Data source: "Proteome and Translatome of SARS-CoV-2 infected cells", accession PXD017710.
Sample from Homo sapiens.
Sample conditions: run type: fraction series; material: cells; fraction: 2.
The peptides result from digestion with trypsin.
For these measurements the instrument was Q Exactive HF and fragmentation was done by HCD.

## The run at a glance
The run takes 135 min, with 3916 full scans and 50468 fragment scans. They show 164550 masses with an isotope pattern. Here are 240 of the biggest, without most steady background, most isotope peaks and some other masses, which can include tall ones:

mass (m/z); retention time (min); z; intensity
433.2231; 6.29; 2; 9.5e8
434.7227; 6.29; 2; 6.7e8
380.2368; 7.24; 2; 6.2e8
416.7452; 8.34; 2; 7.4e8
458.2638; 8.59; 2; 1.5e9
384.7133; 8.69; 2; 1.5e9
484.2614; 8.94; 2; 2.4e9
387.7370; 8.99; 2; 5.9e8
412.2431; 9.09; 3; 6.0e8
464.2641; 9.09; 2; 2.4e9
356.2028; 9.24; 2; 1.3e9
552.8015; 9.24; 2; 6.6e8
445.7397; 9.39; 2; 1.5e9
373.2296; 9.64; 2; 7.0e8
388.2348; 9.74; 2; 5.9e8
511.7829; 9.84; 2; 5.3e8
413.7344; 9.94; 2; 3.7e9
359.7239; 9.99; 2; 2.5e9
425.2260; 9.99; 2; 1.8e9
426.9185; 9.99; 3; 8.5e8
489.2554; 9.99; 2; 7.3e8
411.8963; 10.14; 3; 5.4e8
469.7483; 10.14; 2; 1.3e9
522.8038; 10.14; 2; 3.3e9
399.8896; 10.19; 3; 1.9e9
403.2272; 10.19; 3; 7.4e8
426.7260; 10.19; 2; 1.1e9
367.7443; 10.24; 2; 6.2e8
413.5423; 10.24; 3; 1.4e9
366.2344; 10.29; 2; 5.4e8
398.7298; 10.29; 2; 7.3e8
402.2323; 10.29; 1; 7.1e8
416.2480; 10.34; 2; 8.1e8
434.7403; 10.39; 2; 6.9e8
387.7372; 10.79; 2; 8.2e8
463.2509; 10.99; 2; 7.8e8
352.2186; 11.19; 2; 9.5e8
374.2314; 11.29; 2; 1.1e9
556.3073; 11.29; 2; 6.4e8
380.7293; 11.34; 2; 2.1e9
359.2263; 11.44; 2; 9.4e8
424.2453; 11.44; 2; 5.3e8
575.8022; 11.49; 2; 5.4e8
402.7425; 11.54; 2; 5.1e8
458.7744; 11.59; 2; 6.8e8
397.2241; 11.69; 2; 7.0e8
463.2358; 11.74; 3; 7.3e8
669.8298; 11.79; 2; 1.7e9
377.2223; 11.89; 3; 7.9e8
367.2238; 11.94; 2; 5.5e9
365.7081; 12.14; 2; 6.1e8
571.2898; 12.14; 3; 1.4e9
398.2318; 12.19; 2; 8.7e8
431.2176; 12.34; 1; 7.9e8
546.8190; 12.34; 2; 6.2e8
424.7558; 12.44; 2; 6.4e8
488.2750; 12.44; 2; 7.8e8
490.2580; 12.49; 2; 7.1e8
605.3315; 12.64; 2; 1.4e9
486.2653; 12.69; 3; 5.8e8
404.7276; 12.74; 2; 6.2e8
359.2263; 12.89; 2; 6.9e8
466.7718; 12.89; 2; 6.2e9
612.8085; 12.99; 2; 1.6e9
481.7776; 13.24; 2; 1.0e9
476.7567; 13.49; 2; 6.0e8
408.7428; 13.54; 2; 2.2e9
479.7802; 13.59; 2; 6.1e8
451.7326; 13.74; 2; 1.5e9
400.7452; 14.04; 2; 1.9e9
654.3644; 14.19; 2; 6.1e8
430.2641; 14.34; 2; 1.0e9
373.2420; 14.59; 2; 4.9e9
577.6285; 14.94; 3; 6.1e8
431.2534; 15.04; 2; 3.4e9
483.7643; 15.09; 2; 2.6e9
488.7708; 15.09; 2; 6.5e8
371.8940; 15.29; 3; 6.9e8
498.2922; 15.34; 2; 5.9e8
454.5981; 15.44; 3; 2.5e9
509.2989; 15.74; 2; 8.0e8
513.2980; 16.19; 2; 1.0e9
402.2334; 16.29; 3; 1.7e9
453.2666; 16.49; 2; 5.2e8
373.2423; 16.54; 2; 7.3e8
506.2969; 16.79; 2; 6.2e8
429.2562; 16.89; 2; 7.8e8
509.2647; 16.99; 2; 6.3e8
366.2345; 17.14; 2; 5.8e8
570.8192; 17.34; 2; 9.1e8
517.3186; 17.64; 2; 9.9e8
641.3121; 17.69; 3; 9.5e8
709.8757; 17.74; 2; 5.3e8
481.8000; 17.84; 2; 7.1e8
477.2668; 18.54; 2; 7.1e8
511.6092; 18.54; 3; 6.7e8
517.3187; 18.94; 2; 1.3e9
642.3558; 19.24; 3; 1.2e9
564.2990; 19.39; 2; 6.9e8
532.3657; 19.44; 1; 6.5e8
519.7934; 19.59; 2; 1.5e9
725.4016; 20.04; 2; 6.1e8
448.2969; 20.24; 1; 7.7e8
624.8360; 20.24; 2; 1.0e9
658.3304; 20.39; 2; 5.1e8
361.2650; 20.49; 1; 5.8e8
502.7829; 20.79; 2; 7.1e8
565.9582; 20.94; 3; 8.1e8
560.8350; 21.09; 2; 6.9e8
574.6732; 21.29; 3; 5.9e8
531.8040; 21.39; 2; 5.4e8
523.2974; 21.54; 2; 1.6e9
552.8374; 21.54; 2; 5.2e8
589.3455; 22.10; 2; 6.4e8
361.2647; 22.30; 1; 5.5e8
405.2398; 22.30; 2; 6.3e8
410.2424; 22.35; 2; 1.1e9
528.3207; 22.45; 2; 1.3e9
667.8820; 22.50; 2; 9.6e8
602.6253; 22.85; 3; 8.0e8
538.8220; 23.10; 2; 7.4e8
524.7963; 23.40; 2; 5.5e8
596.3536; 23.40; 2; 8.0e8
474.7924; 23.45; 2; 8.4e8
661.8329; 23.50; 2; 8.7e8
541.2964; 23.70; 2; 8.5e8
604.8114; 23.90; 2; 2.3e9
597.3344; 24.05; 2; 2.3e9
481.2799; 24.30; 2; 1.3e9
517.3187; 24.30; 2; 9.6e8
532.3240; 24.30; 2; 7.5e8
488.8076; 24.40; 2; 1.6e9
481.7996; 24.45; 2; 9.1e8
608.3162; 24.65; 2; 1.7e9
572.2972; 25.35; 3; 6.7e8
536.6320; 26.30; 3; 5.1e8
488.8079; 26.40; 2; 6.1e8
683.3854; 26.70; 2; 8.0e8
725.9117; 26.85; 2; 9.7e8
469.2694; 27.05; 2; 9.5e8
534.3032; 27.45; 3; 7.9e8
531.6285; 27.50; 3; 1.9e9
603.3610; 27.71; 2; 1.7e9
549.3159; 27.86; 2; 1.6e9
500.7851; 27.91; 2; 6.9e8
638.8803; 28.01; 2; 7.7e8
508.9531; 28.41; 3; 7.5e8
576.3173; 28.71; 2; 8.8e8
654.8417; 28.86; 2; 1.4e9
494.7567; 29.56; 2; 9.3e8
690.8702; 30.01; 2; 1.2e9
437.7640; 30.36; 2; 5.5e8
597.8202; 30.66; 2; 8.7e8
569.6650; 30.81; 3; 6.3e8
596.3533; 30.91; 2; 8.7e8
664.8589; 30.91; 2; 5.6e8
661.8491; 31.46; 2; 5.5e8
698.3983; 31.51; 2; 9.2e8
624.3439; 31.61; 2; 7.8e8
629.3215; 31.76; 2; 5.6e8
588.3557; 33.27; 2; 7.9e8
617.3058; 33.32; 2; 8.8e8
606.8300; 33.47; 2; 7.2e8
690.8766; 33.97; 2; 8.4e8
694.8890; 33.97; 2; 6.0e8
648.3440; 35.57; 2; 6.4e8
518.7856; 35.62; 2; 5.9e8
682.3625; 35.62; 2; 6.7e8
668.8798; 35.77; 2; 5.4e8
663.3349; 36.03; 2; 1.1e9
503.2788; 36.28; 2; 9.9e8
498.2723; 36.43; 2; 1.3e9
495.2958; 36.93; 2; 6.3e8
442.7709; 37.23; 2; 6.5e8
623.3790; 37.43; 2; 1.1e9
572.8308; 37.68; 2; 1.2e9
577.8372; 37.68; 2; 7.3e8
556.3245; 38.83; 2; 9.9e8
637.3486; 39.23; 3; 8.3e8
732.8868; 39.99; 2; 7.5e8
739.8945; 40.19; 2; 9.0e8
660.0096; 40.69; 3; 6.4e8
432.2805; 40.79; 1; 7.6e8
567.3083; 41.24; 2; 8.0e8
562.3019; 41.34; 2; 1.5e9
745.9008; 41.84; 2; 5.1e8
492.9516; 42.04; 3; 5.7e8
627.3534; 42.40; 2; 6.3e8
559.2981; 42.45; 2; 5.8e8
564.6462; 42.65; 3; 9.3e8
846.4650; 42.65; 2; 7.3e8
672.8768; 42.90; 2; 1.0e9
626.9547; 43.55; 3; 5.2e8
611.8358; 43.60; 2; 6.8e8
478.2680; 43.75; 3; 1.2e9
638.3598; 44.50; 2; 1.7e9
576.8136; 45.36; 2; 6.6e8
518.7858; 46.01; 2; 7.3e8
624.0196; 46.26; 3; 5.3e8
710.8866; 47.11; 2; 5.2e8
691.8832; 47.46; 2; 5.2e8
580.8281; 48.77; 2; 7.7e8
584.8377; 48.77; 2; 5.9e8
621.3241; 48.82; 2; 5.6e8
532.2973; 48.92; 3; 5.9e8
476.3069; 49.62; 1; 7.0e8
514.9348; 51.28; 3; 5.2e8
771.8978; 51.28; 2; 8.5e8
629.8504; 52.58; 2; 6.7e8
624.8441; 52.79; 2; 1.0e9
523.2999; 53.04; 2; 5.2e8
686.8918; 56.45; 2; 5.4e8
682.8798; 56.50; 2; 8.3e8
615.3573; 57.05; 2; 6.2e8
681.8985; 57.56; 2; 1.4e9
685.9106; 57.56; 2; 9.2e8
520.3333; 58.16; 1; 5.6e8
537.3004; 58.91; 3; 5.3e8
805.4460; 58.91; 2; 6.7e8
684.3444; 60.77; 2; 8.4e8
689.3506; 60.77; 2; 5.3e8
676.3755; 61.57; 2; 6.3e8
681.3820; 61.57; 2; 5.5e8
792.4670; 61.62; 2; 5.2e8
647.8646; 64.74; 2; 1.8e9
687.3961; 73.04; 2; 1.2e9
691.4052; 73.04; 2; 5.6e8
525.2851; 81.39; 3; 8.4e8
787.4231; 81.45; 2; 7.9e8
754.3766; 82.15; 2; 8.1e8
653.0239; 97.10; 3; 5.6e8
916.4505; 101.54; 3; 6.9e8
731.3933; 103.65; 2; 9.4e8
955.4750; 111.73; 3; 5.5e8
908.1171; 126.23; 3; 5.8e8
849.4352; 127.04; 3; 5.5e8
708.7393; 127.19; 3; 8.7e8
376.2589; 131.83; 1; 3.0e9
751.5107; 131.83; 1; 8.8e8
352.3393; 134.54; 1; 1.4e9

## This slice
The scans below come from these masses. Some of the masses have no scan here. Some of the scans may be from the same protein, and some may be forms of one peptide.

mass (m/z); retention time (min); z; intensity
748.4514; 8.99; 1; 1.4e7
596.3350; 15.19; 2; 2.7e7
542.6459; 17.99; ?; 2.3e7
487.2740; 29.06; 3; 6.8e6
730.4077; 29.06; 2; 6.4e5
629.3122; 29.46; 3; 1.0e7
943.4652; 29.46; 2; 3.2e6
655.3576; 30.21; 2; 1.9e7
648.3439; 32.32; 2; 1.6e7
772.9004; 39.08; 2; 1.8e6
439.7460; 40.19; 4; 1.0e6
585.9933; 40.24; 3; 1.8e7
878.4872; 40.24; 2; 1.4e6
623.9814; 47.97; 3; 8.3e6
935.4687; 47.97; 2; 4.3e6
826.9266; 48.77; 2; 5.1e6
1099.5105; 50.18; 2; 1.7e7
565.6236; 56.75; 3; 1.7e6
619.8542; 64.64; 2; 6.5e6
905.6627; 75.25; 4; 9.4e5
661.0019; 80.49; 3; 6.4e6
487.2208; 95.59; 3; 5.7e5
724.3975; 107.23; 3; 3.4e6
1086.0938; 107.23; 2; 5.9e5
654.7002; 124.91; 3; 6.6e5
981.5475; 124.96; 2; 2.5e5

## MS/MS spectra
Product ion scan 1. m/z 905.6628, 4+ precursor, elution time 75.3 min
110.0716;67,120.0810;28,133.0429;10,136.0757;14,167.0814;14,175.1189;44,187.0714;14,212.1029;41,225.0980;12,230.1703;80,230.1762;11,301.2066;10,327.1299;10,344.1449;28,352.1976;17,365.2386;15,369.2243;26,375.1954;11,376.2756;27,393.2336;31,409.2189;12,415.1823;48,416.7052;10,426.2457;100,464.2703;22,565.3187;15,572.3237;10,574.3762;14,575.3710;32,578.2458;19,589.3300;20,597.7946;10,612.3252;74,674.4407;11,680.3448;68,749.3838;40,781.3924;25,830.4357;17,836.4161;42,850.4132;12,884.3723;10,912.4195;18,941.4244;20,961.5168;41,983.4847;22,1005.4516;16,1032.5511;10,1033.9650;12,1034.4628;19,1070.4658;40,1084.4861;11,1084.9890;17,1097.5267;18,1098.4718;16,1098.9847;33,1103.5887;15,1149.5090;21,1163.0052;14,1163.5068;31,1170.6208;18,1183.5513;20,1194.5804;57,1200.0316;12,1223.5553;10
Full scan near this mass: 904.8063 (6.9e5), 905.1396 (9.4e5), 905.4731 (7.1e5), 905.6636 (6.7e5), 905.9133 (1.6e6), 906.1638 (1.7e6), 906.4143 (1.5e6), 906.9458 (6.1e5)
Possible sequences:
1. (tmt)-YATDTC(cam)ELPEREEGEGEETPNFSHWGPPR (very high)
Peak labels:
m/z 110.0716: imm H
m/z 120.0810: imm F
m/z 133.0429: imm C(cam)
m/z 136.0757: imm Y
m/z 175.1189: y1
m/z 187.0714: int(EG)
m/z 212.1029: int(PN)
m/z 225.0980: int(SH)
m/z 230.1703: tag ion
m/z 352.1976: y3-NH3
m/z 365.2386: a1
m/z 369.2243: y3
m/z 375.1954: y6^2
m/z 393.2336: b1
m/z 409.2189: y4-NH3
m/z 426.2457: y4
m/z 464.2703: b2
m/z 565.3187: b3
m/z 597.7946: y10^2
m/z 612.3252: y5
m/z 680.3448: b4
m/z 749.3838: y6
m/z 781.3924: b5
m/z 836.4161: y7
m/z 912.4195: b13^2
m/z 941.4244: b6
m/z 983.4847: y8
m/z 1005.4516: b15^2
m/z 1033.9650: b16^2
m/z 1034.4628: b16^2 iso1
m/z 1070.4658: b7
m/z 1097.5267: y9
m/z 1163.0052: b18^2
m/z 1163.5068: b18^2 iso1
m/z 1183.5513: b8
m/z 1194.5804: y10

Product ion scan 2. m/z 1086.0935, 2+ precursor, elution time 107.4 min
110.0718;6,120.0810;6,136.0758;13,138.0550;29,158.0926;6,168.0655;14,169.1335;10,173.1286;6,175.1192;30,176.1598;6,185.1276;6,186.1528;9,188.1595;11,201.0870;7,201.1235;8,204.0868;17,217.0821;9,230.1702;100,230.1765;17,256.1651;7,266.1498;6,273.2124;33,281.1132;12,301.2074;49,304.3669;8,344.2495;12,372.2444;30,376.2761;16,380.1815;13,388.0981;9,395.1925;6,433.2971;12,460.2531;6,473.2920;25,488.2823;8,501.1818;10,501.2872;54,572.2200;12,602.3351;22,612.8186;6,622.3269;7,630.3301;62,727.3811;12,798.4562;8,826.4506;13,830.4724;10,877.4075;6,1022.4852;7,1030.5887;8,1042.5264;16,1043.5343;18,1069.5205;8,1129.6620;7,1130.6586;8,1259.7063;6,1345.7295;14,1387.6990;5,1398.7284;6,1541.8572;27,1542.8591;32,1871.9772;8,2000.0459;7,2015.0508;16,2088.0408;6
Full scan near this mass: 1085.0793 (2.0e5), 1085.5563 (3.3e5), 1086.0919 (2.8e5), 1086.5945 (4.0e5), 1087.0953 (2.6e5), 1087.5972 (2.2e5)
Possible sequences:
1. (tmt)-AAEEPVSEVTVGVSVLAER (very high)
Peak labels:
m/z 158.0926: y1-NH3
m/z 173.1286: int(VT-CO)
m/z 175.1192: y1
m/z 185.1276: int(LA)
m/z 201.0870: int(AE)
m/z 201.1235: int(VT)
m/z 217.0821: int(SE)
m/z 230.1702: tag ion
m/z 256.1651: int(VGV)
m/z 273.2124: a1
m/z 301.2074: b1
m/z 344.2495: a2
m/z 372.2444: b2
m/z 473.2920: a3
m/z 488.2823: y4
m/z 501.2872: b3
m/z 602.3351: a4
m/z 630.3301: b4
m/z 727.3811: b5
m/z 798.4562: a6
m/z 826.4506: b6
m/z 830.4724: y8
m/z 1030.5887: y10
m/z 1042.5264: b8
m/z 1043.5343: b8 iso1
m/z 1129.6620: y11
m/z 1130.6586: y11 iso1
m/z 1345.7295: y13
m/z 1398.7284: b12
m/z 1541.8572: y15
m/z 1542.8591: y15 iso1

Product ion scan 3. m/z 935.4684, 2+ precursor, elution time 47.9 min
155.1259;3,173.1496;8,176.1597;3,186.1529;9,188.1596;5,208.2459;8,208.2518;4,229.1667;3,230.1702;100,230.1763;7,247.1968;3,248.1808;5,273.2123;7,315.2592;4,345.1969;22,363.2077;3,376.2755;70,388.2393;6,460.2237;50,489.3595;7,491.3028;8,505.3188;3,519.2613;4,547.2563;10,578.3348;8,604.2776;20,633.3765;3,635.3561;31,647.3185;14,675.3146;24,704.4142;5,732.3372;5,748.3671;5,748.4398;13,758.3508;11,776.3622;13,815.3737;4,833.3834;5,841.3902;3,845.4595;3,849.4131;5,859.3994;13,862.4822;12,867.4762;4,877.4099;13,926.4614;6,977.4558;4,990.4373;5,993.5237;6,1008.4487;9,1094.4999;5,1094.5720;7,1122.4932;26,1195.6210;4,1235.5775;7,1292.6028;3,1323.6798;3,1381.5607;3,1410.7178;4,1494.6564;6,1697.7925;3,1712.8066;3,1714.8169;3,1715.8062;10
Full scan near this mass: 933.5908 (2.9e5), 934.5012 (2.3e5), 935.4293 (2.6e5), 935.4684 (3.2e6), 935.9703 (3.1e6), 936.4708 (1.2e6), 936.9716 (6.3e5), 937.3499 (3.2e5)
Possible sequences:
1. (tmt)-DDSGATTMNIGSDK(tmt) (very high)
Peak labels:
m/z 230.1702: tag ion
m/z 345.1969: b1
m/z 376.2755: y1
m/z 460.2237: b2
m/z 491.3028: y2
m/z 519.2613: a3
m/z 547.2563: b3
m/z 578.3348: y3
m/z 604.2776: b4
m/z 635.3561: y4
m/z 647.3185: a5
m/z 675.3146: b5
m/z 748.3671: a6
m/z 748.4398: y5
m/z 758.3508: b6-H2O
m/z 776.3622: b6
m/z 845.4595: y6-NH3
m/z 849.4131: a7
m/z 859.3994: b7-H2O
m/z 862.4822: y6
m/z 877.4099: b7
m/z 926.4614: prec-H2O^2
m/z 990.4373: b8-H2O
m/z 993.5237: y7
m/z 1008.4487: b8
m/z 1094.4999: a9
m/z 1094.5720: y8
m/z 1122.4932: b9
m/z 1195.6210: y9
m/z 1235.5775: b10
m/z 1292.6028: b11
m/z 1323.6798: y11
m/z 1410.7178: y12
m/z 1494.6564: b13

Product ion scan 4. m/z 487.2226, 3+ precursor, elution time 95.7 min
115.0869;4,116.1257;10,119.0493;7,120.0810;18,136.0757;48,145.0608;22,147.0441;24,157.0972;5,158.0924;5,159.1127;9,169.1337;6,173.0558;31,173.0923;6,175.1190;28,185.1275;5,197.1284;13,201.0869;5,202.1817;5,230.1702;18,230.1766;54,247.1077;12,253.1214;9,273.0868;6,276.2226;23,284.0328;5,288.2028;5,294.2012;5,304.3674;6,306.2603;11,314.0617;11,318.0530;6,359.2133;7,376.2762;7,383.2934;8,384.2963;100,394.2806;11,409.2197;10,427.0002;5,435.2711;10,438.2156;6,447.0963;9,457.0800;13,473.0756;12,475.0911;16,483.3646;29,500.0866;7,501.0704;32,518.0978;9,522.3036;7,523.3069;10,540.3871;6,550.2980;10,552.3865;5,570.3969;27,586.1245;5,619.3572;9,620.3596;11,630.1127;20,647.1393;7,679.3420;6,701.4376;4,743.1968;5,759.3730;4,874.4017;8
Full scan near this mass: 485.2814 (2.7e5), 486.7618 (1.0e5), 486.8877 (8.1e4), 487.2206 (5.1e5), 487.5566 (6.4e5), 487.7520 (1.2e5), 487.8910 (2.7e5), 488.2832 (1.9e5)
Possible sequences: no peptide assigned

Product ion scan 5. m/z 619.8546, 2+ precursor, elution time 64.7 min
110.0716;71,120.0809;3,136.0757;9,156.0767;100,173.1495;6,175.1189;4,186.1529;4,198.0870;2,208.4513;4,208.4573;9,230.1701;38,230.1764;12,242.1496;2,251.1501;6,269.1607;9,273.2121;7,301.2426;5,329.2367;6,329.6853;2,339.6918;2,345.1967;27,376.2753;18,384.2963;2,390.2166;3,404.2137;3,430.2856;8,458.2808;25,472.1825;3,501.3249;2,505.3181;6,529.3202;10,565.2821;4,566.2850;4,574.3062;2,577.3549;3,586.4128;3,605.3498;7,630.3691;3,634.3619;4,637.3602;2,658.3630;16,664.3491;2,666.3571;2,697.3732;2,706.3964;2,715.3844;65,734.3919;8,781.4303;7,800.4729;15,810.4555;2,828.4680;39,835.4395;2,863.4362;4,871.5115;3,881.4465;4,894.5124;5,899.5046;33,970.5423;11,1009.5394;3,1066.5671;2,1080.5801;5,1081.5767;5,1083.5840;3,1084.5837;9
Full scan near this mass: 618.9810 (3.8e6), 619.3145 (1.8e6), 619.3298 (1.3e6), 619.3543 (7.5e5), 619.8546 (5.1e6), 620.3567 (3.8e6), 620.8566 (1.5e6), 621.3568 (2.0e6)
Possible sequences:
1. (tmt)-VEAEGLAALH (very high)
Peak labels:
m/z 110.0716: imm H
m/z 156.0767: y1
m/z 230.1701: tag ion
m/z 242.1496: int(GLA)
m/z 251.1501: y2-H2O
m/z 269.1607: y2
m/z 301.2426: a1
m/z 329.2367: b1
m/z 430.2856: a2
m/z 458.2808: b2
m/z 501.3249: a3
m/z 529.3202: b3
m/z 630.3691: a4
m/z 658.3630: b4
m/z 697.3732: b5-H2O
m/z 715.3844: b5
m/z 781.4303: y8
m/z 800.4729: a6
m/z 810.4555: b6-H2O
m/z 828.4680: b6
m/z 871.5115: a7
m/z 899.5046: b7
m/z 970.5423: b8

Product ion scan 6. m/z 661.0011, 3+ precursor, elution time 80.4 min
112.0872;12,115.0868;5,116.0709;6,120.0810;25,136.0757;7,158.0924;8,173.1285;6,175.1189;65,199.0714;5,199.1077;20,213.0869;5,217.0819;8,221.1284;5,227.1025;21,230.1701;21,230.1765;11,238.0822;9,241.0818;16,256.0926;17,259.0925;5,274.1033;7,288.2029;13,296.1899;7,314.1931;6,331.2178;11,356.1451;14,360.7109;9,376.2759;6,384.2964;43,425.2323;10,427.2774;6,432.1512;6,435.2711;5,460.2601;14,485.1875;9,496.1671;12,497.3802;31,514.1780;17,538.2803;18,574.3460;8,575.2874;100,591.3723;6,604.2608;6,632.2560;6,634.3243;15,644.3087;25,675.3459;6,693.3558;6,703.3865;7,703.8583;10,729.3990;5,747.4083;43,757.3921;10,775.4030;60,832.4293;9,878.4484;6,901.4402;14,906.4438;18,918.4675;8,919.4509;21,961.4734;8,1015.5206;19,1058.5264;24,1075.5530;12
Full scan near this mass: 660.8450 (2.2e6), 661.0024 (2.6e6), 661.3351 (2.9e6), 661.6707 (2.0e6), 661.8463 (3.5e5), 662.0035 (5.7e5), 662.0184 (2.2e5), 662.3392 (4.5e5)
Possible sequences:
1. (tmt)-TEDSLMPEEEFLRR (very high)
Peak labels:
m/z 112.0872: imm R-NH3
m/z 120.0810: imm F
m/z 158.0924: y1-NH3
m/z 175.1189: y1
m/z 199.1077: int(PE-CO)
m/z 227.1025: int(PE)
m/z 230.1701: tag ion
m/z 241.0818: int(EE-H2O)
m/z 259.0925: int(EE)
m/z 296.1899: y4^2
m/z 314.1931: y2-NH3
m/z 331.2178: b1
m/z 356.1451: int(PEE)
m/z 360.7109: y5^2
m/z 425.2323: y6^2
m/z 427.2774: y3-NH3
m/z 460.2601: b2
m/z 485.1875: int(PEEE)
m/z 538.2803: y8^2
m/z 574.3460: y4-NH3
m/z 575.2874: b3
m/z 591.3723: y4
m/z 632.2560: int(PEEEF)
m/z 644.3087: b4-H2O
m/z 703.3865: y5-NH3
m/z 703.8583: y11^2
m/z 747.4083: a5
m/z 757.3921: b5-H2O
m/z 775.4030: b5
m/z 832.4293: y6-NH3
m/z 878.4484: a6
m/z 906.4438: b6
m/z 961.4734: y7-NH3
m/z 1058.5264: y8-NH3
m/z 1075.5530: y8

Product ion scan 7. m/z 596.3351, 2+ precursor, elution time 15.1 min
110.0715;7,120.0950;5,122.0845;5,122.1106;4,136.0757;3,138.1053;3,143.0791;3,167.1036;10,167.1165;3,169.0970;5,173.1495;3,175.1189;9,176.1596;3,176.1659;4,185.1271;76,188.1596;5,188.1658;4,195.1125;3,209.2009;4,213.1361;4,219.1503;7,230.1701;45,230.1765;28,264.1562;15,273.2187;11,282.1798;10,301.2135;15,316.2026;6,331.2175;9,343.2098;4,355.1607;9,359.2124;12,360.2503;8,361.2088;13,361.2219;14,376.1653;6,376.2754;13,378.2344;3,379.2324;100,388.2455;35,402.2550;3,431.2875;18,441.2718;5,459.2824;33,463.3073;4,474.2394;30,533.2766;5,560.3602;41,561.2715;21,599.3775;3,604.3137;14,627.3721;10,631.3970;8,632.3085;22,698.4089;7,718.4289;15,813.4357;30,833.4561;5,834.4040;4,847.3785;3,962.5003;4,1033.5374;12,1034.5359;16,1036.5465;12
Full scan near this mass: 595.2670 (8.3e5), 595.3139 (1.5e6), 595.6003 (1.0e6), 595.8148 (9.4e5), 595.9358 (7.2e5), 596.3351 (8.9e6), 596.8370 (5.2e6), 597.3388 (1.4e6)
Possible sequences:
1. (tmt)-EDSAPSK(tmt) (very high)
Peak labels:
m/z 230.1701: tag ion
m/z 316.2026: y4^2
m/z 331.2175: a1
m/z 359.2124: b1
m/z 376.2754: y1
m/z 463.3073: y2
m/z 474.2394: b2
m/z 533.2766: a3
m/z 560.3602: y3
m/z 561.2715: b3
m/z 604.3137: a4
m/z 631.3970: y4
m/z 632.3085: b4
m/z 718.4289: y5
m/z 833.4561: y6

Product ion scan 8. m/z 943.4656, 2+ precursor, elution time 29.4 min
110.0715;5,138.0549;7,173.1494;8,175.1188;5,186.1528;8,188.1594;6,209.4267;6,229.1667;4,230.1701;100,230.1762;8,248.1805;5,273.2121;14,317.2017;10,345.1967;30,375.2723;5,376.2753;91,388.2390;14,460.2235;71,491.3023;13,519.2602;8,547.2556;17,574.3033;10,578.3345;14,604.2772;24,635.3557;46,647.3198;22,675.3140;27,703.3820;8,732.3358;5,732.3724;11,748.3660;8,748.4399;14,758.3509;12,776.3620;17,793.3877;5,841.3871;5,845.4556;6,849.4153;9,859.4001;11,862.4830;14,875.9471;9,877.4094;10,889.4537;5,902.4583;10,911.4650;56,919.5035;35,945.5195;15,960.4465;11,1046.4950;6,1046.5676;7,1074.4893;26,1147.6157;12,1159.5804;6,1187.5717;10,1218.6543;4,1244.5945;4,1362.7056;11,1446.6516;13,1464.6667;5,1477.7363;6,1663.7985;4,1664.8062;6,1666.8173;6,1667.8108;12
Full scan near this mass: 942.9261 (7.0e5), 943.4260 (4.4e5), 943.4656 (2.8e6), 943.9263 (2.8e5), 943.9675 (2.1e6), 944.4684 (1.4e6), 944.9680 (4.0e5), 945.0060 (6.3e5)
Against scan 3, the neutral mass is about 15.99 Da heavier. Shared peaks include scan 3's b6, b7, y1, y2, y3, y4, y5 and y6.
Possible sequences:
1. (tmt)-DDSGATTM(ox)NIGSDK(tmt) (very high)
Peak labels:
m/z 230.1701: tag ion
m/z 317.2017: a1
m/z 345.1967: b1
m/z 376.2753: y1
m/z 460.2235: b2
m/z 491.3023: y2
m/z 519.2602: a3
m/z 547.2556: b3
m/z 578.3345: y3
m/z 604.2772: b4
m/z 635.3557: y4
m/z 647.3198: a5
m/z 675.3140: b5
m/z 748.3660: a6
m/z 748.4399: y5
m/z 758.3509: b6-H2O
m/z 776.3620: b6
m/z 845.4556: y6-NH3
m/z 849.4153: a7
m/z 859.4001: b7-H2O
m/z 862.4830: y6
m/z 877.4094: b7
m/z 911.4650: prec-CH4SO^2
m/z 945.5195: y7-CH4SO
m/z 960.4465: b8-CH4SO
m/z 1046.5676: y8-CH4SO
m/z 1074.4893: b9-CH4SO
m/z 1147.6157: y9-CH4SO
m/z 1187.5717: b10-CH4SO
m/z 1218.6543: y10-CH4SO
m/z 1244.5945: b11-CH4SO
m/z 1362.7056: y12-CH4SO
m/z 1446.6516: b13-CH4SO
m/z 1477.7363: y13-CH4SO

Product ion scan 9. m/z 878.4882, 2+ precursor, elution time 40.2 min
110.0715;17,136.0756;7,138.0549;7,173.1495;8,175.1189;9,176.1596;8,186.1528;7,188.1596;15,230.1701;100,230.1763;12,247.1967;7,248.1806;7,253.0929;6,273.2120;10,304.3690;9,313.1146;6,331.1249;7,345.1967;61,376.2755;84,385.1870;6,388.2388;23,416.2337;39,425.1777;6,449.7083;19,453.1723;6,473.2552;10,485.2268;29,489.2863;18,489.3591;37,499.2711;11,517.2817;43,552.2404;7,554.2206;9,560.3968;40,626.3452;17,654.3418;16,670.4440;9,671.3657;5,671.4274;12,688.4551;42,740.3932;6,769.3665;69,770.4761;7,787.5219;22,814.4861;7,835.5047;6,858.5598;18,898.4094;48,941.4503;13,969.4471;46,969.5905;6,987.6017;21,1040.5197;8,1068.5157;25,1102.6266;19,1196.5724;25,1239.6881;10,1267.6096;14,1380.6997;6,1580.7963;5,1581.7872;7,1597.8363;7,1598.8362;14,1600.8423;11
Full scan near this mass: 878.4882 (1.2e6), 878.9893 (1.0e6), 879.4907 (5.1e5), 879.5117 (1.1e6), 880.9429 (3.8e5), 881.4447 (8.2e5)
Possible sequences:
1. (tmt)-DATHDEAVQALK(tmt) (very high)
Peak labels:
m/z 110.0715: imm H
m/z 230.1701: tag ion
m/z 253.0929: int(HD)
m/z 345.1967: b1
m/z 376.2755: y1
m/z 388.2388: a2
m/z 416.2337: b2
m/z 425.1777: int(ATHD)
m/z 449.7083: b6^2
m/z 453.1723: int(HDEA)
m/z 485.2268: b7^2
m/z 489.2863: a3
m/z 489.3591: y2
m/z 499.2711: b3-H2O
m/z 517.2817: b3
m/z 560.3968: y3
m/z 626.3452: a4
m/z 654.3418: b4
m/z 670.4440: y4-H2O
m/z 671.4274: y4-NH3
m/z 688.4551: y4
m/z 769.3665: b5
m/z 787.5219: y5
m/z 858.5598: y6
m/z 898.4094: b6
m/z 941.4503: a7
m/z 969.4471: b7
m/z 969.5905: y7-H2O
m/z 987.6017: y7
m/z 1040.5197: a8
m/z 1068.5157: b8
m/z 1102.6266: y8
m/z 1196.5724: b9
m/z 1239.6881: y9
m/z 1267.6096: b10
m/z 1380.6997: b11

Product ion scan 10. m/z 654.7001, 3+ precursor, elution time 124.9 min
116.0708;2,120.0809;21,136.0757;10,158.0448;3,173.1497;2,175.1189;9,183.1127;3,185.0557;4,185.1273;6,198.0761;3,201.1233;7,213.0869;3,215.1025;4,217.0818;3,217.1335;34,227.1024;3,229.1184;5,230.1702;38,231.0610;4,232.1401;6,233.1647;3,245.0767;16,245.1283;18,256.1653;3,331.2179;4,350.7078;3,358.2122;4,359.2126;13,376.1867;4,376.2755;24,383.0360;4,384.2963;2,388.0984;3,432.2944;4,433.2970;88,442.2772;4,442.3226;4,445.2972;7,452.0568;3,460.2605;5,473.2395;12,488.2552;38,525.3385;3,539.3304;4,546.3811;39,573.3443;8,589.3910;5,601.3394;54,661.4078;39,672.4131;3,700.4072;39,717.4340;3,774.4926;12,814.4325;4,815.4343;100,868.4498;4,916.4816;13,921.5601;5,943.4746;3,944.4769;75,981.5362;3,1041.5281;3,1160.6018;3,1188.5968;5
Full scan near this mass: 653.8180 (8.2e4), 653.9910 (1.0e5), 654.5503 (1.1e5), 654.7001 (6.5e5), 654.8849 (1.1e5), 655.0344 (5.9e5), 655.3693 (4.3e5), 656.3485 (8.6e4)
Possible sequences:
1. (tmt)-EELVDEPFLDLGK(tmt) (very high)
Peak labels:
m/z 120.0809: imm F
m/z 201.1233: int(LD-CO)
m/z 215.1025: int(VD)
m/z 217.0818: int(DE-CO)
m/z 217.1335: int(PF-CO)
m/z 227.1024: int(EP)
m/z 229.1184: int(LD)
m/z 230.1702: tag ion
m/z 245.0767: int(DE)
m/z 245.1283: int(PF)
m/z 331.2179: a1
m/z 358.2122: int(PFL)
m/z 359.2126: b1
m/z 376.1867: int(FLD)
m/z 376.2755: y1
m/z 433.2970: y2
m/z 460.2605: a2
m/z 473.2395: int(PFLD)
m/z 488.2552: b2
m/z 546.3811: y3
m/z 573.3443: a3
m/z 601.3394: b3
m/z 661.4078: y4
m/z 672.4131: a4
m/z 700.4072: b4
m/z 774.4926: y5
m/z 815.4343: b5
m/z 916.4816: a6
m/z 921.5601: y6
m/z 944.4769: b6
m/z 1041.5281: b7
m/z 1160.6018: a8
m/z 1188.5968: b8

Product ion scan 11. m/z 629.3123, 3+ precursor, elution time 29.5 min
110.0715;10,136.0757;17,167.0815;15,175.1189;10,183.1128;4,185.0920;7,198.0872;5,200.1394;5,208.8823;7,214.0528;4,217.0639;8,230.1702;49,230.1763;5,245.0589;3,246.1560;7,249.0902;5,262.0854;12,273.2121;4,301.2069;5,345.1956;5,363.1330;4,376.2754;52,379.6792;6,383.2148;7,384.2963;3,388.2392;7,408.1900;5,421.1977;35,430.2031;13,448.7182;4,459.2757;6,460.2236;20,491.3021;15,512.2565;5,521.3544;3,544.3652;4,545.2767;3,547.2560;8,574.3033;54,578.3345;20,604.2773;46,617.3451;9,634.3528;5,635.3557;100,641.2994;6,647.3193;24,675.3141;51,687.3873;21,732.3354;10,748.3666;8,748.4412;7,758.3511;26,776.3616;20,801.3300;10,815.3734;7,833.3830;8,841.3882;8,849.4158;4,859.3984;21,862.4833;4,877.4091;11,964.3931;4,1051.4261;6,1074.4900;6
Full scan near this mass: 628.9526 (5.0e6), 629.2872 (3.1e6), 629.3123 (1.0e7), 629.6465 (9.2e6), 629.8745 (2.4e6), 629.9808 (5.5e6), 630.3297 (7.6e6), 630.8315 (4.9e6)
Same neutral mass as scan 8, at another charge and at about the same time. Shared peaks include that scan's b6, b7, y1, y2, y3, y4, y5 and y6.
Possible sequences:
1. (tmt)-DDSGATTM(ox)NIGSDK(tmt) (very high)
Peak labels:
m/z 230.1702: tag ion
m/z 246.1560: y2^2
m/z 249.0902: int(TM(ox))
m/z 262.0854: int(M(ox)N)
m/z 345.1956: b1
m/z 363.1330: int(TM(ox)N)
m/z 376.2754: y1
m/z 460.2236: b2
m/z 491.3021: y2
m/z 547.2560: b3
m/z 578.3345: y3
m/z 604.2773: b4
m/z 617.3451: y4-H2O
m/z 635.3557: y4
m/z 647.3193: a5
m/z 675.3141: b5
m/z 748.3666: a6
m/z 748.4412: y5
m/z 758.3511: b6-H2O
m/z 776.3616: b6
m/z 849.4158: a7
m/z 859.3984: b7-H2O
m/z 862.4833: y6
m/z 877.4091: b7
m/z 1074.4900: b9-CH4SO
Probably mixed in: (tmt)-ASADLM(ox)SYC(cam)EEHAR, charge 3, m/z 628.95; its peaks: y1 175.1189, y3 383.2148, b2 388.2392, b3 459.2757, y4 512.2565, b4 574.3033, y5 641.2994, b5 687.3873, y6 801.3300, y7 964.3931, y8 1051.4261

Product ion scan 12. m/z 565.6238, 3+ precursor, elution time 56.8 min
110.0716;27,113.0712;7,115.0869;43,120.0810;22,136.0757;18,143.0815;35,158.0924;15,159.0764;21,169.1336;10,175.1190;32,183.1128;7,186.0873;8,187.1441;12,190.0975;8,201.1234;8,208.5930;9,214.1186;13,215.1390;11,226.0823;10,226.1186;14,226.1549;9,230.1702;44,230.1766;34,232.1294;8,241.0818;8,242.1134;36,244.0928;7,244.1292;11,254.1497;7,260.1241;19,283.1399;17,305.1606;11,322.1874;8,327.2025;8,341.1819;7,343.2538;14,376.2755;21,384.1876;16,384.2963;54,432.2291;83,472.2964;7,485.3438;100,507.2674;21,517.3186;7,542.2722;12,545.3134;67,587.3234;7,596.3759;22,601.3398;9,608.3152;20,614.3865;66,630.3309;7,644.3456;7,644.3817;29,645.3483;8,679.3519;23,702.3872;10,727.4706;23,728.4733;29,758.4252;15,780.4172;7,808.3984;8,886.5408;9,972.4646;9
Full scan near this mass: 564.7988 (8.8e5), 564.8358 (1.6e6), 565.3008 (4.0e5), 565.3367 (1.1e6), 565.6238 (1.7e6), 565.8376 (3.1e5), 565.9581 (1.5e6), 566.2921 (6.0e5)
Possible sequences:
1. (tmt)-SDLVNEEATGQFR (very high)
Peak labels:
m/z 120.0810: imm F
m/z 158.0924: y1-NH3
m/z 175.1190: y1
m/z 230.1702: tag ion
m/z 305.1606: y2-NH3
m/z 322.1874: y2
m/z 327.2025: int(LVN)
m/z 384.1876: y10^3
m/z 432.2291: b2
m/z 507.2674: y4
m/z 517.3186: a3
m/z 545.3134: b3
m/z 608.3152: y5
m/z 644.3817: b4
m/z 679.3519: y6
m/z 758.4252: b5
m/z 808.3984: y7

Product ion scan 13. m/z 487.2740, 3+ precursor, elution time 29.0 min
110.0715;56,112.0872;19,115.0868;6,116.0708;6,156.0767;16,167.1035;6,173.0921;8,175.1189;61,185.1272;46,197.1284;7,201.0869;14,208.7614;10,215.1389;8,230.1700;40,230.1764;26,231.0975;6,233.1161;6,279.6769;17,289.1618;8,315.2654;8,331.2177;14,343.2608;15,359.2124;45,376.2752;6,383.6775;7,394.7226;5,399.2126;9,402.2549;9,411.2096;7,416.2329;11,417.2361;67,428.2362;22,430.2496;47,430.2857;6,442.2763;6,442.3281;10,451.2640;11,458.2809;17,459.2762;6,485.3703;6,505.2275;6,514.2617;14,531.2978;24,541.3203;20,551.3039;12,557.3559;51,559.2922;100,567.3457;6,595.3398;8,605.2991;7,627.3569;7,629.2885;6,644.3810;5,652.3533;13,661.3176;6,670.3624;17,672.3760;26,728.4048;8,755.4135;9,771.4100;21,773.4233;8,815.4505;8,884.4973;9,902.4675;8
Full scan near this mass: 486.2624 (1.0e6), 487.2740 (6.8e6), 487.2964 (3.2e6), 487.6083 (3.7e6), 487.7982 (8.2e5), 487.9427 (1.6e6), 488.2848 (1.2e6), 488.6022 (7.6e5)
Possible sequences:
1. (tmt)-EAELTEINRR (very high)
Peak labels:
m/z 112.0872: imm R-NH3
m/z 173.0921: int(AE-CO)
m/z 175.1189: y1
m/z 197.1284: int(LT-H2O)
m/z 201.0869: int(AE)
m/z 215.1389: int(LT)
m/z 230.1700: tag ion
m/z 231.0975: int(TE)
m/z 279.6769: y4^2
m/z 331.2177: y2
m/z 359.2124: b1
m/z 394.7226: y6^2
m/z 402.2549: a2
m/z 428.2362: y3-NH3
m/z 430.2496: b2
m/z 451.2640: y7^2
m/z 531.2978: a3
m/z 541.3203: y4-NH3
m/z 551.3039: y9^2
m/z 559.2922: b3
m/z 644.3810: a4
m/z 670.3624: y5-NH3
m/z 672.3760: b4
m/z 755.4135: b5-H2O
m/z 771.4100: y6-NH3
m/z 773.4233: b5
m/z 884.4973: y7-NH3
m/z 902.4675: b6

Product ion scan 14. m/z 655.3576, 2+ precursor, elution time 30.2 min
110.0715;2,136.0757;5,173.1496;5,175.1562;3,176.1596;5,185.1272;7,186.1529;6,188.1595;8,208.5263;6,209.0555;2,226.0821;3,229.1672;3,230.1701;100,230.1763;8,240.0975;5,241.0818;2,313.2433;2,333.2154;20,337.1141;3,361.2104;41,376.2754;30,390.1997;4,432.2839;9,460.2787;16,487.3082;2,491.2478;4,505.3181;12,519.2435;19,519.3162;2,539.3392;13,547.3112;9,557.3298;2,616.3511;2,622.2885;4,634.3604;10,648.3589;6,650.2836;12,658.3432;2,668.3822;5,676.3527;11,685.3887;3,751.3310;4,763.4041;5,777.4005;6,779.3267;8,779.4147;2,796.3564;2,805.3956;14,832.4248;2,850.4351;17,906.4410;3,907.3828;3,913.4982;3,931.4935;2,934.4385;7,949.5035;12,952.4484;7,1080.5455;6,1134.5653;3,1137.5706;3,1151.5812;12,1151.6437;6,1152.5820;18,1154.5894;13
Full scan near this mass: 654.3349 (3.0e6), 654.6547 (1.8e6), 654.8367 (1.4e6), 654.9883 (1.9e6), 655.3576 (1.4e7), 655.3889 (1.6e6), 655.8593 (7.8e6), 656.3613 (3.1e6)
Possible sequences:
1. (tmt)-MVSEEEK(tmt) (very high)
Peak labels:
m/z 230.1701: tag ion
m/z 333.2154: a1
m/z 361.2104: b1
m/z 376.2754: y1
m/z 432.2839: a2
m/z 460.2787: b2
m/z 487.3082: y2-H2O
m/z 505.3181: y2
m/z 519.3162: a3
m/z 547.3112: b3
m/z 616.3511: y3-H2O
m/z 634.3604: y3
m/z 648.3589: a4
m/z 658.3432: b4-H2O
m/z 676.3527: b4
m/z 763.4041: y4
m/z 777.4005: a5
m/z 805.3956: b5
m/z 832.4248: y5-H2O
m/z 850.4351: y5
m/z 906.4410: a6
m/z 931.4935: y6-H2O
m/z 934.4385: b6
m/z 949.5035: y6

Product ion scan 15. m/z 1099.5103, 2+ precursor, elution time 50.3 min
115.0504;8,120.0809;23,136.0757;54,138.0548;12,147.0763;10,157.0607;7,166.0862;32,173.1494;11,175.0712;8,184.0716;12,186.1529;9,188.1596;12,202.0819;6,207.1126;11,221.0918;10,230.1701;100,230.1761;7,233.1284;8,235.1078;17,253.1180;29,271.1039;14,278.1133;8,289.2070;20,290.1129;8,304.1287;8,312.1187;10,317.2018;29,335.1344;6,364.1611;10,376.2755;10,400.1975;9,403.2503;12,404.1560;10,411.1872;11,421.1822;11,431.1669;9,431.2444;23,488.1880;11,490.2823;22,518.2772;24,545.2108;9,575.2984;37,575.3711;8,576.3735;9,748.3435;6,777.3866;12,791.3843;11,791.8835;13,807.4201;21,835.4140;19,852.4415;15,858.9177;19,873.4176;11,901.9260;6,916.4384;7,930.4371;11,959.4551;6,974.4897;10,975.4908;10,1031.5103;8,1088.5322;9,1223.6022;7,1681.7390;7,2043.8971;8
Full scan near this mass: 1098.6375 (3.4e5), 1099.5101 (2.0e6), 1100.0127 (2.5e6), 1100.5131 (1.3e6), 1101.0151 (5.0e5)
Possible sequences: no reliable match

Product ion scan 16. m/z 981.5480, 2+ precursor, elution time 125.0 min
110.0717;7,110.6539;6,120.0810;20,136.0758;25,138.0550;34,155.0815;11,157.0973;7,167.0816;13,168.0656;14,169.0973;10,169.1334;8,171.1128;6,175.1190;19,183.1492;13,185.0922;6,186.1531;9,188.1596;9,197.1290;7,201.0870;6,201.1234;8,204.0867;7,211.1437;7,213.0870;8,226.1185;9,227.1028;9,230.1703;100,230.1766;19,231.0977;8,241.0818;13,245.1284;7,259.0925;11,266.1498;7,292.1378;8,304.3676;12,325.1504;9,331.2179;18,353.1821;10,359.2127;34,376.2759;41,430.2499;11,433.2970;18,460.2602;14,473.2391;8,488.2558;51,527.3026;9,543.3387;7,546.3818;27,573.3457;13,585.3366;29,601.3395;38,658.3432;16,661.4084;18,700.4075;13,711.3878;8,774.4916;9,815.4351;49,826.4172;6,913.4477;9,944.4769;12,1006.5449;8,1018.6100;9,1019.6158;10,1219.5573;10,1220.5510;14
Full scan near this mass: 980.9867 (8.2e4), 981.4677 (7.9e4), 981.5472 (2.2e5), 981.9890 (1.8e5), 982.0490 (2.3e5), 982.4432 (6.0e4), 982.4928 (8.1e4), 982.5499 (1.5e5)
The same neutral mass as scan 10, in a different charge state and at about the same time. The peaks in common include scan 10's b4, b5, b6, y1, y2, y3, y4 and y5.
Possible sequences:
1. (tmt)-EELVDEPFLDLGK(tmt) (very high)
Peak labels:
m/z 120.0810: imm F
m/z 230.1703: tag ion
m/z 331.2179: a1
m/z 359.2127: b1
m/z 376.2759: y1
m/z 433.2970: y2
m/z 460.2602: a2
m/z 473.2391: int(PFLD)
m/z 488.2558: b2
m/z 546.3818: y3
m/z 573.3457: a3
m/z 601.3395: b3
m/z 661.4084: y4
m/z 700.4075: b4
m/z 774.4916: y5
m/z 815.4351: b5
m/z 944.4769: b6
m/z 1018.6100: y7
m/z 1019.6158: y7 iso1

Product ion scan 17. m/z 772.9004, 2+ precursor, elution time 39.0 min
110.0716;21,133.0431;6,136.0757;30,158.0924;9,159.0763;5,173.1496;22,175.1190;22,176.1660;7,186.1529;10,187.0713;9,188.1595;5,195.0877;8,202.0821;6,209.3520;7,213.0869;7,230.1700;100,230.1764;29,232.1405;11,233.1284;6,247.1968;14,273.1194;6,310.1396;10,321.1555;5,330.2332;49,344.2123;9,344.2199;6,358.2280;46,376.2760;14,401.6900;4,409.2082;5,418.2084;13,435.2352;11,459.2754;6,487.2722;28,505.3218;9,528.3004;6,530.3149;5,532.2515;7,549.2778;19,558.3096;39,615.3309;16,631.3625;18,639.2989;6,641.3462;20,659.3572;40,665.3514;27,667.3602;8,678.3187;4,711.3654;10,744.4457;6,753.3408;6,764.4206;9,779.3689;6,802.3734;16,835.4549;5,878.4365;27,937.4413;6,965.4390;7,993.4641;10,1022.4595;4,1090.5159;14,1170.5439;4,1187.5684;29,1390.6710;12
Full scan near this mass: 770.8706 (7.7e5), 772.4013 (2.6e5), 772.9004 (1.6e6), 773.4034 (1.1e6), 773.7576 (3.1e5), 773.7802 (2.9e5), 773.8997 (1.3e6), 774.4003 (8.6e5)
Possible sequences:
1. (tmt)-QPPDVTENPYR (very high)
Peak labels:
m/z 136.0757: imm Y
m/z 158.0924: y1-NH3
m/z 175.1190: y1
m/z 230.1700: tag ion
m/z 310.1396: int(PPD)
m/z 321.1555: y2-NH3
m/z 330.2332: a1
m/z 358.2280: b1
m/z 409.2082: int(PPDV)
m/z 418.2084: y3-NH3
m/z 435.2352: y3
m/z 532.2515: y4-NH3
m/z 549.2778: y4
m/z 639.2989: int(PPDVTE)
m/z 667.3602: b4
m/z 678.3187: y5
m/z 779.3689: y6
m/z 878.4365: y7
m/z 993.4641: y8
m/z 1090.5159: y9
m/z 1170.5439: y10-NH3
m/z 1187.5684: y10
Probably mixed in: (tmt)-NPSNC(cam)YGEESNAVC(cam)EK(tmt), charge 3, m/z 772.70; its peaks: y1 376.2760, y2 505.3218, b3 528.3004, y3 665.3514, y4 764.4206, b5 802.3734, y5 835.4549, b6 965.4390, b7 1022.4595

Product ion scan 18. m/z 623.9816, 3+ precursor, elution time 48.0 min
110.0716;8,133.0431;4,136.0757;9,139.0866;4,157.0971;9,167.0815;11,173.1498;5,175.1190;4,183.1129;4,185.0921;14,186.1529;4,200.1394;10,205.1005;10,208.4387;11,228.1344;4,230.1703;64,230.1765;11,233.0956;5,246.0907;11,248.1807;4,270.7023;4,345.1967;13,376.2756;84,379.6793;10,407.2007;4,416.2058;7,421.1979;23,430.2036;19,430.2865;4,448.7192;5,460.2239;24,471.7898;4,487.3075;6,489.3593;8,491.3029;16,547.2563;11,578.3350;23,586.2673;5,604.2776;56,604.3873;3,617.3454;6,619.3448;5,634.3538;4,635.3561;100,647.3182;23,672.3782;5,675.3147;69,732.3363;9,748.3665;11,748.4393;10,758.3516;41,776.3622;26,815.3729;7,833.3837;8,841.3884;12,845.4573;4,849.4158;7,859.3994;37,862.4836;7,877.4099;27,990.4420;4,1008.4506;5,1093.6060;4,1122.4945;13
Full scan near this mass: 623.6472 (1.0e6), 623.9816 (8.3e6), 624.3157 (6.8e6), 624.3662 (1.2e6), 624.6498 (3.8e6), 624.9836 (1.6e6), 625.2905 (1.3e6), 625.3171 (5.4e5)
The same neutral mass as scan 3, in a different charge state and at about the same time. Shared peaks include that scan's b8, b9, y1, y2, y3, y4, y5 and y6.
Possible sequences:
1. (tmt)-DDSGATTMNIGSDK(tmt) (very high)
Peak labels:
m/z 200.1394: int(NI-CO)
m/z 205.1005: int(TM-CO)
m/z 228.1344: int(NI)
m/z 230.1703: tag ion
m/z 233.0956: int(TM)
m/z 246.0907: int(MN)
m/z 345.1967: b1
m/z 376.2756: y1
m/z 460.2239: b2
m/z 491.3029: y2
m/z 547.2563: b3
m/z 578.3350: y3
m/z 586.2673: b4-H2O
m/z 604.2776: b4
m/z 617.3454: y4-H2O
m/z 635.3561: y4
m/z 647.3182: a5
m/z 675.3147: b5
m/z 748.3665: a6
m/z 748.4393: y5
m/z 758.3516: b6-H2O
m/z 776.3622: b6
m/z 845.4573: y6-NH3
m/z 849.4158: a7
m/z 859.3994: b7-H2O
m/z 862.4836: y6
m/z 877.4099: b7
m/z 990.4420: b8-H2O
m/z 1008.4506: b8
m/z 1122.4945: b9

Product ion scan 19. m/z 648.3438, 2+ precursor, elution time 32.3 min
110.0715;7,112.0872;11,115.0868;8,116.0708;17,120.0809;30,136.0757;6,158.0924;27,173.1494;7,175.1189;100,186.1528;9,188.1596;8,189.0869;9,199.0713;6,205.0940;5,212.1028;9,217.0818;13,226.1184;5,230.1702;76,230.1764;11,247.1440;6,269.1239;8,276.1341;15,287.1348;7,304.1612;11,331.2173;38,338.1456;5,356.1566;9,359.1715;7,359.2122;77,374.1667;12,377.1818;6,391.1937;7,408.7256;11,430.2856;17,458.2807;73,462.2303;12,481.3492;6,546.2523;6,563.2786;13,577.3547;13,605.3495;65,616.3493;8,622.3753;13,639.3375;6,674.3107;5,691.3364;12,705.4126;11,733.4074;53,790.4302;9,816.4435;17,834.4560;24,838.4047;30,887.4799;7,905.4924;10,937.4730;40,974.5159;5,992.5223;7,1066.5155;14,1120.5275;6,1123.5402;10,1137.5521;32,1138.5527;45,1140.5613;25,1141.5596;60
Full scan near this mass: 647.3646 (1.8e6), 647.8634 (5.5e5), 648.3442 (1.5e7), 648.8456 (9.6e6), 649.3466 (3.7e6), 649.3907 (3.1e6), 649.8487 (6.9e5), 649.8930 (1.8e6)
Possible sequences:
1. (tmt)-EVFQTASER (very high)
Peak labels:
m/z 112.0872: imm R-NH3
m/z 120.0809: imm F
m/z 158.0924: y1-NH3
m/z 175.1189: y1
m/z 189.0869: int(SE-CO)
m/z 199.0713: int(SE-H2O)
m/z 217.0818: int(SE)
m/z 230.1702: tag ion
m/z 247.1440: int(VF)
m/z 276.1341: int(FQ)
m/z 287.1348: y2-NH3
m/z 304.1612: y2
m/z 331.2173: a1
m/z 359.1715: int(FQT-H2O)
m/z 359.2122: b1
m/z 374.1667: y3-NH3
m/z 377.1818: int(FQT)
m/z 391.1937: y3
m/z 430.2856: a2
m/z 458.2807: b2
m/z 462.2303: y4
m/z 546.2523: y5-NH3
m/z 563.2786: y5
m/z 577.3547: a3
m/z 605.3495: b3
m/z 639.3375: prec-H2O^2
m/z 674.3107: y6-NH3
m/z 691.3364: y6
m/z 705.4126: a4
m/z 733.4074: b4
m/z 816.4435: b5-H2O
m/z 834.4560: b5
m/z 838.4047: y7
m/z 887.4799: b6-H2O
m/z 905.4924: b6
m/z 937.4730: y8
m/z 974.5159: b7-H2O
m/z 992.5223: b7

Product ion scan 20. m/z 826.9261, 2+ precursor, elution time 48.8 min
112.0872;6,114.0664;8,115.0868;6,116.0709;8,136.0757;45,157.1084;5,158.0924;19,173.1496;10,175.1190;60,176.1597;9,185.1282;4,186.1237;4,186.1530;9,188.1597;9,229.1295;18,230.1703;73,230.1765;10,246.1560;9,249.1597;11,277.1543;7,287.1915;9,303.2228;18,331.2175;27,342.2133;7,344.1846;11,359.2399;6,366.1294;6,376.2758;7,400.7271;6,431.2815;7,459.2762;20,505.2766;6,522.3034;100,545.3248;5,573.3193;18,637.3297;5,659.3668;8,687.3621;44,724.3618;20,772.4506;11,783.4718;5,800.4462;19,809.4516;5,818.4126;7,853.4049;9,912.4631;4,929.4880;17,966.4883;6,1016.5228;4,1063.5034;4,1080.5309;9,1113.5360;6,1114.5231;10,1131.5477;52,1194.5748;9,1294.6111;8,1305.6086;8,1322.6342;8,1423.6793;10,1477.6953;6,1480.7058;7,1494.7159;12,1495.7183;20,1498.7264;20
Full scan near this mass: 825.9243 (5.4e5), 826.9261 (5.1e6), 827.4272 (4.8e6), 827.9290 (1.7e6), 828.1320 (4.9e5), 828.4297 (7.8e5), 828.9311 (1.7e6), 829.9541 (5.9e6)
Possible sequences:
1. (tmt)-TQNNLESDYLAR (very high)
Peak labels:
m/z 112.0872: imm R-NH3
m/z 136.0757: imm Y
m/z 157.1084: y1-H2O
m/z 158.0924: y1-NH3
m/z 175.1190: y1
m/z 185.1282: int(LA)
m/z 229.1295: y2-NH3
m/z 230.1703: tag ion
m/z 246.1560: y2
m/z 249.1597: int(YL-CO)
m/z 277.1543: int(YL)
m/z 303.2228: a1
m/z 331.2175: b1
m/z 342.2133: y3-NH3
m/z 359.2399: y3
m/z 366.1294: int(SDY)
m/z 431.2815: a2
m/z 459.2762: b2
m/z 505.2766: y4-NH3
m/z 522.3034: y4
m/z 545.3248: a3
m/z 573.3193: b3
m/z 637.3297: y5
m/z 659.3668: a4
m/z 687.3621: b4
m/z 724.3618: y6
m/z 772.4506: a5
m/z 800.4462: b5
m/z 818.4126: prec-NH3^2
m/z 853.4049: y7
m/z 912.4631: b6-NH3
m/z 929.4880: b6
m/z 966.4883: y8
m/z 1016.5228: b7
m/z 1063.5034: y9-NH3
m/z 1080.5309: y9
m/z 1113.5360: b8-H2O
m/z 1114.5231: b8-NH3
m/z 1131.5477: b8
m/z 1194.5748: y10
m/z 1294.6111: b9
m/z 1305.6086: y11-NH3
m/z 1322.6342: y11

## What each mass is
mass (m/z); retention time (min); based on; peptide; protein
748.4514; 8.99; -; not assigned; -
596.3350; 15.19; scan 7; (tmt)-EDSAPSK(tmt); SF3A1
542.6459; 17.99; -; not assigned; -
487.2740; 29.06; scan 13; (tmt)-EAELTEINRR; PLCB3
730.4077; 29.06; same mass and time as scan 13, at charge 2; (tmt)-EAELTEINRR; PLCB3
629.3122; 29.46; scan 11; (tmt)-DDSGATTM(ox)NIGSDK(tmt); CCDC43
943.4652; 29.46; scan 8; (tmt)-DDSGATTM(ox)NIGSDK(tmt); CCDC43
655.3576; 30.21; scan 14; (tmt)-MVSEEEK(tmt); CCDC43
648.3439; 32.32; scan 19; (tmt)-EVFQTASER; MMS19
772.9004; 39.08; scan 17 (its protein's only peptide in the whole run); (tmt)-QPPDVTENPYR; CWF19L1 (rests on one peptide)
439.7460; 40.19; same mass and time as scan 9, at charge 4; (tmt)-DATHDEAVQALK(tmt); SNTB1
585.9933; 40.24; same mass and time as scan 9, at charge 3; (tmt)-DATHDEAVQALK(tmt); SNTB1
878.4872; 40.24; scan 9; (tmt)-DATHDEAVQALK(tmt); SNTB1
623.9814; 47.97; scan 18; (tmt)-DDSGATTMNIGSDK(tmt); CCDC43
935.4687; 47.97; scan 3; (tmt)-DDSGATTMNIGSDK(tmt); CCDC43
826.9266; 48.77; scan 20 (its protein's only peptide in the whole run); (tmt)-TQNNLESDYLAR; Uncharacterized protein FLJ45252 (Q6ZSR9) (rests on one peptide)
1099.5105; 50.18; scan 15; not assigned; -
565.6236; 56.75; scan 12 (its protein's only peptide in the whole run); (tmt)-SDLVNEEATGQFR; CEACAM5 (rests on one peptide)
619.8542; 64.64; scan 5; (tmt)-VEAEGLAALH; MMS19
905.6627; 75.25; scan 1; (tmt)-YATDTC(cam)ELPEREEGEGEETPNFSHWGPPR; PATJ
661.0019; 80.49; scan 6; (tmt)-TEDSLMPEEEFLRR; SF3A1
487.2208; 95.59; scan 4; not assigned; -
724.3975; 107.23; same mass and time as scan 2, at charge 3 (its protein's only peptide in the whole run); (tmt)-AAEEPVSEVTVGVSVLAER; PRKCD (rests on one peptide)
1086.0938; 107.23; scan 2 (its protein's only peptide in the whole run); (tmt)-AAEEPVSEVTVGVSVLAER; PRKCD (rests on one peptide)
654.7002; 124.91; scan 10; (tmt)-EELVDEPFLDLGK(tmt); PATJ
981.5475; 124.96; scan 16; (tmt)-EELVDEPFLDLGK(tmt); PATJ

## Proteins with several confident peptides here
- Scans 1, 10 and 16: 2 peptides of InaD-like protein (PATJ, Q8NI35). These scans cover residues 823-835 and 1039-1067 of its 1801 residues.
- Scans 3, 8, 11, 14 and 18: 2 peptides of Coiled-coil domain-containing protein 43 (CCDC43, Q96MW1). These scans cover residues 119-125 and 149-162 of its 224 residues.
- Scans 5 and 19: 2 peptides of MMS19 nucleotide excision repair protein homolog (MMS19, Q96T76). These scans cover residues 308-326 of its 1030 residues.
- Scans 6 and 7: 2 peptides of Splicing factor 3A subunit 1 (SF3A1, Q15459). These scans cover residues 31-37 and 687-700 of its 793 residues.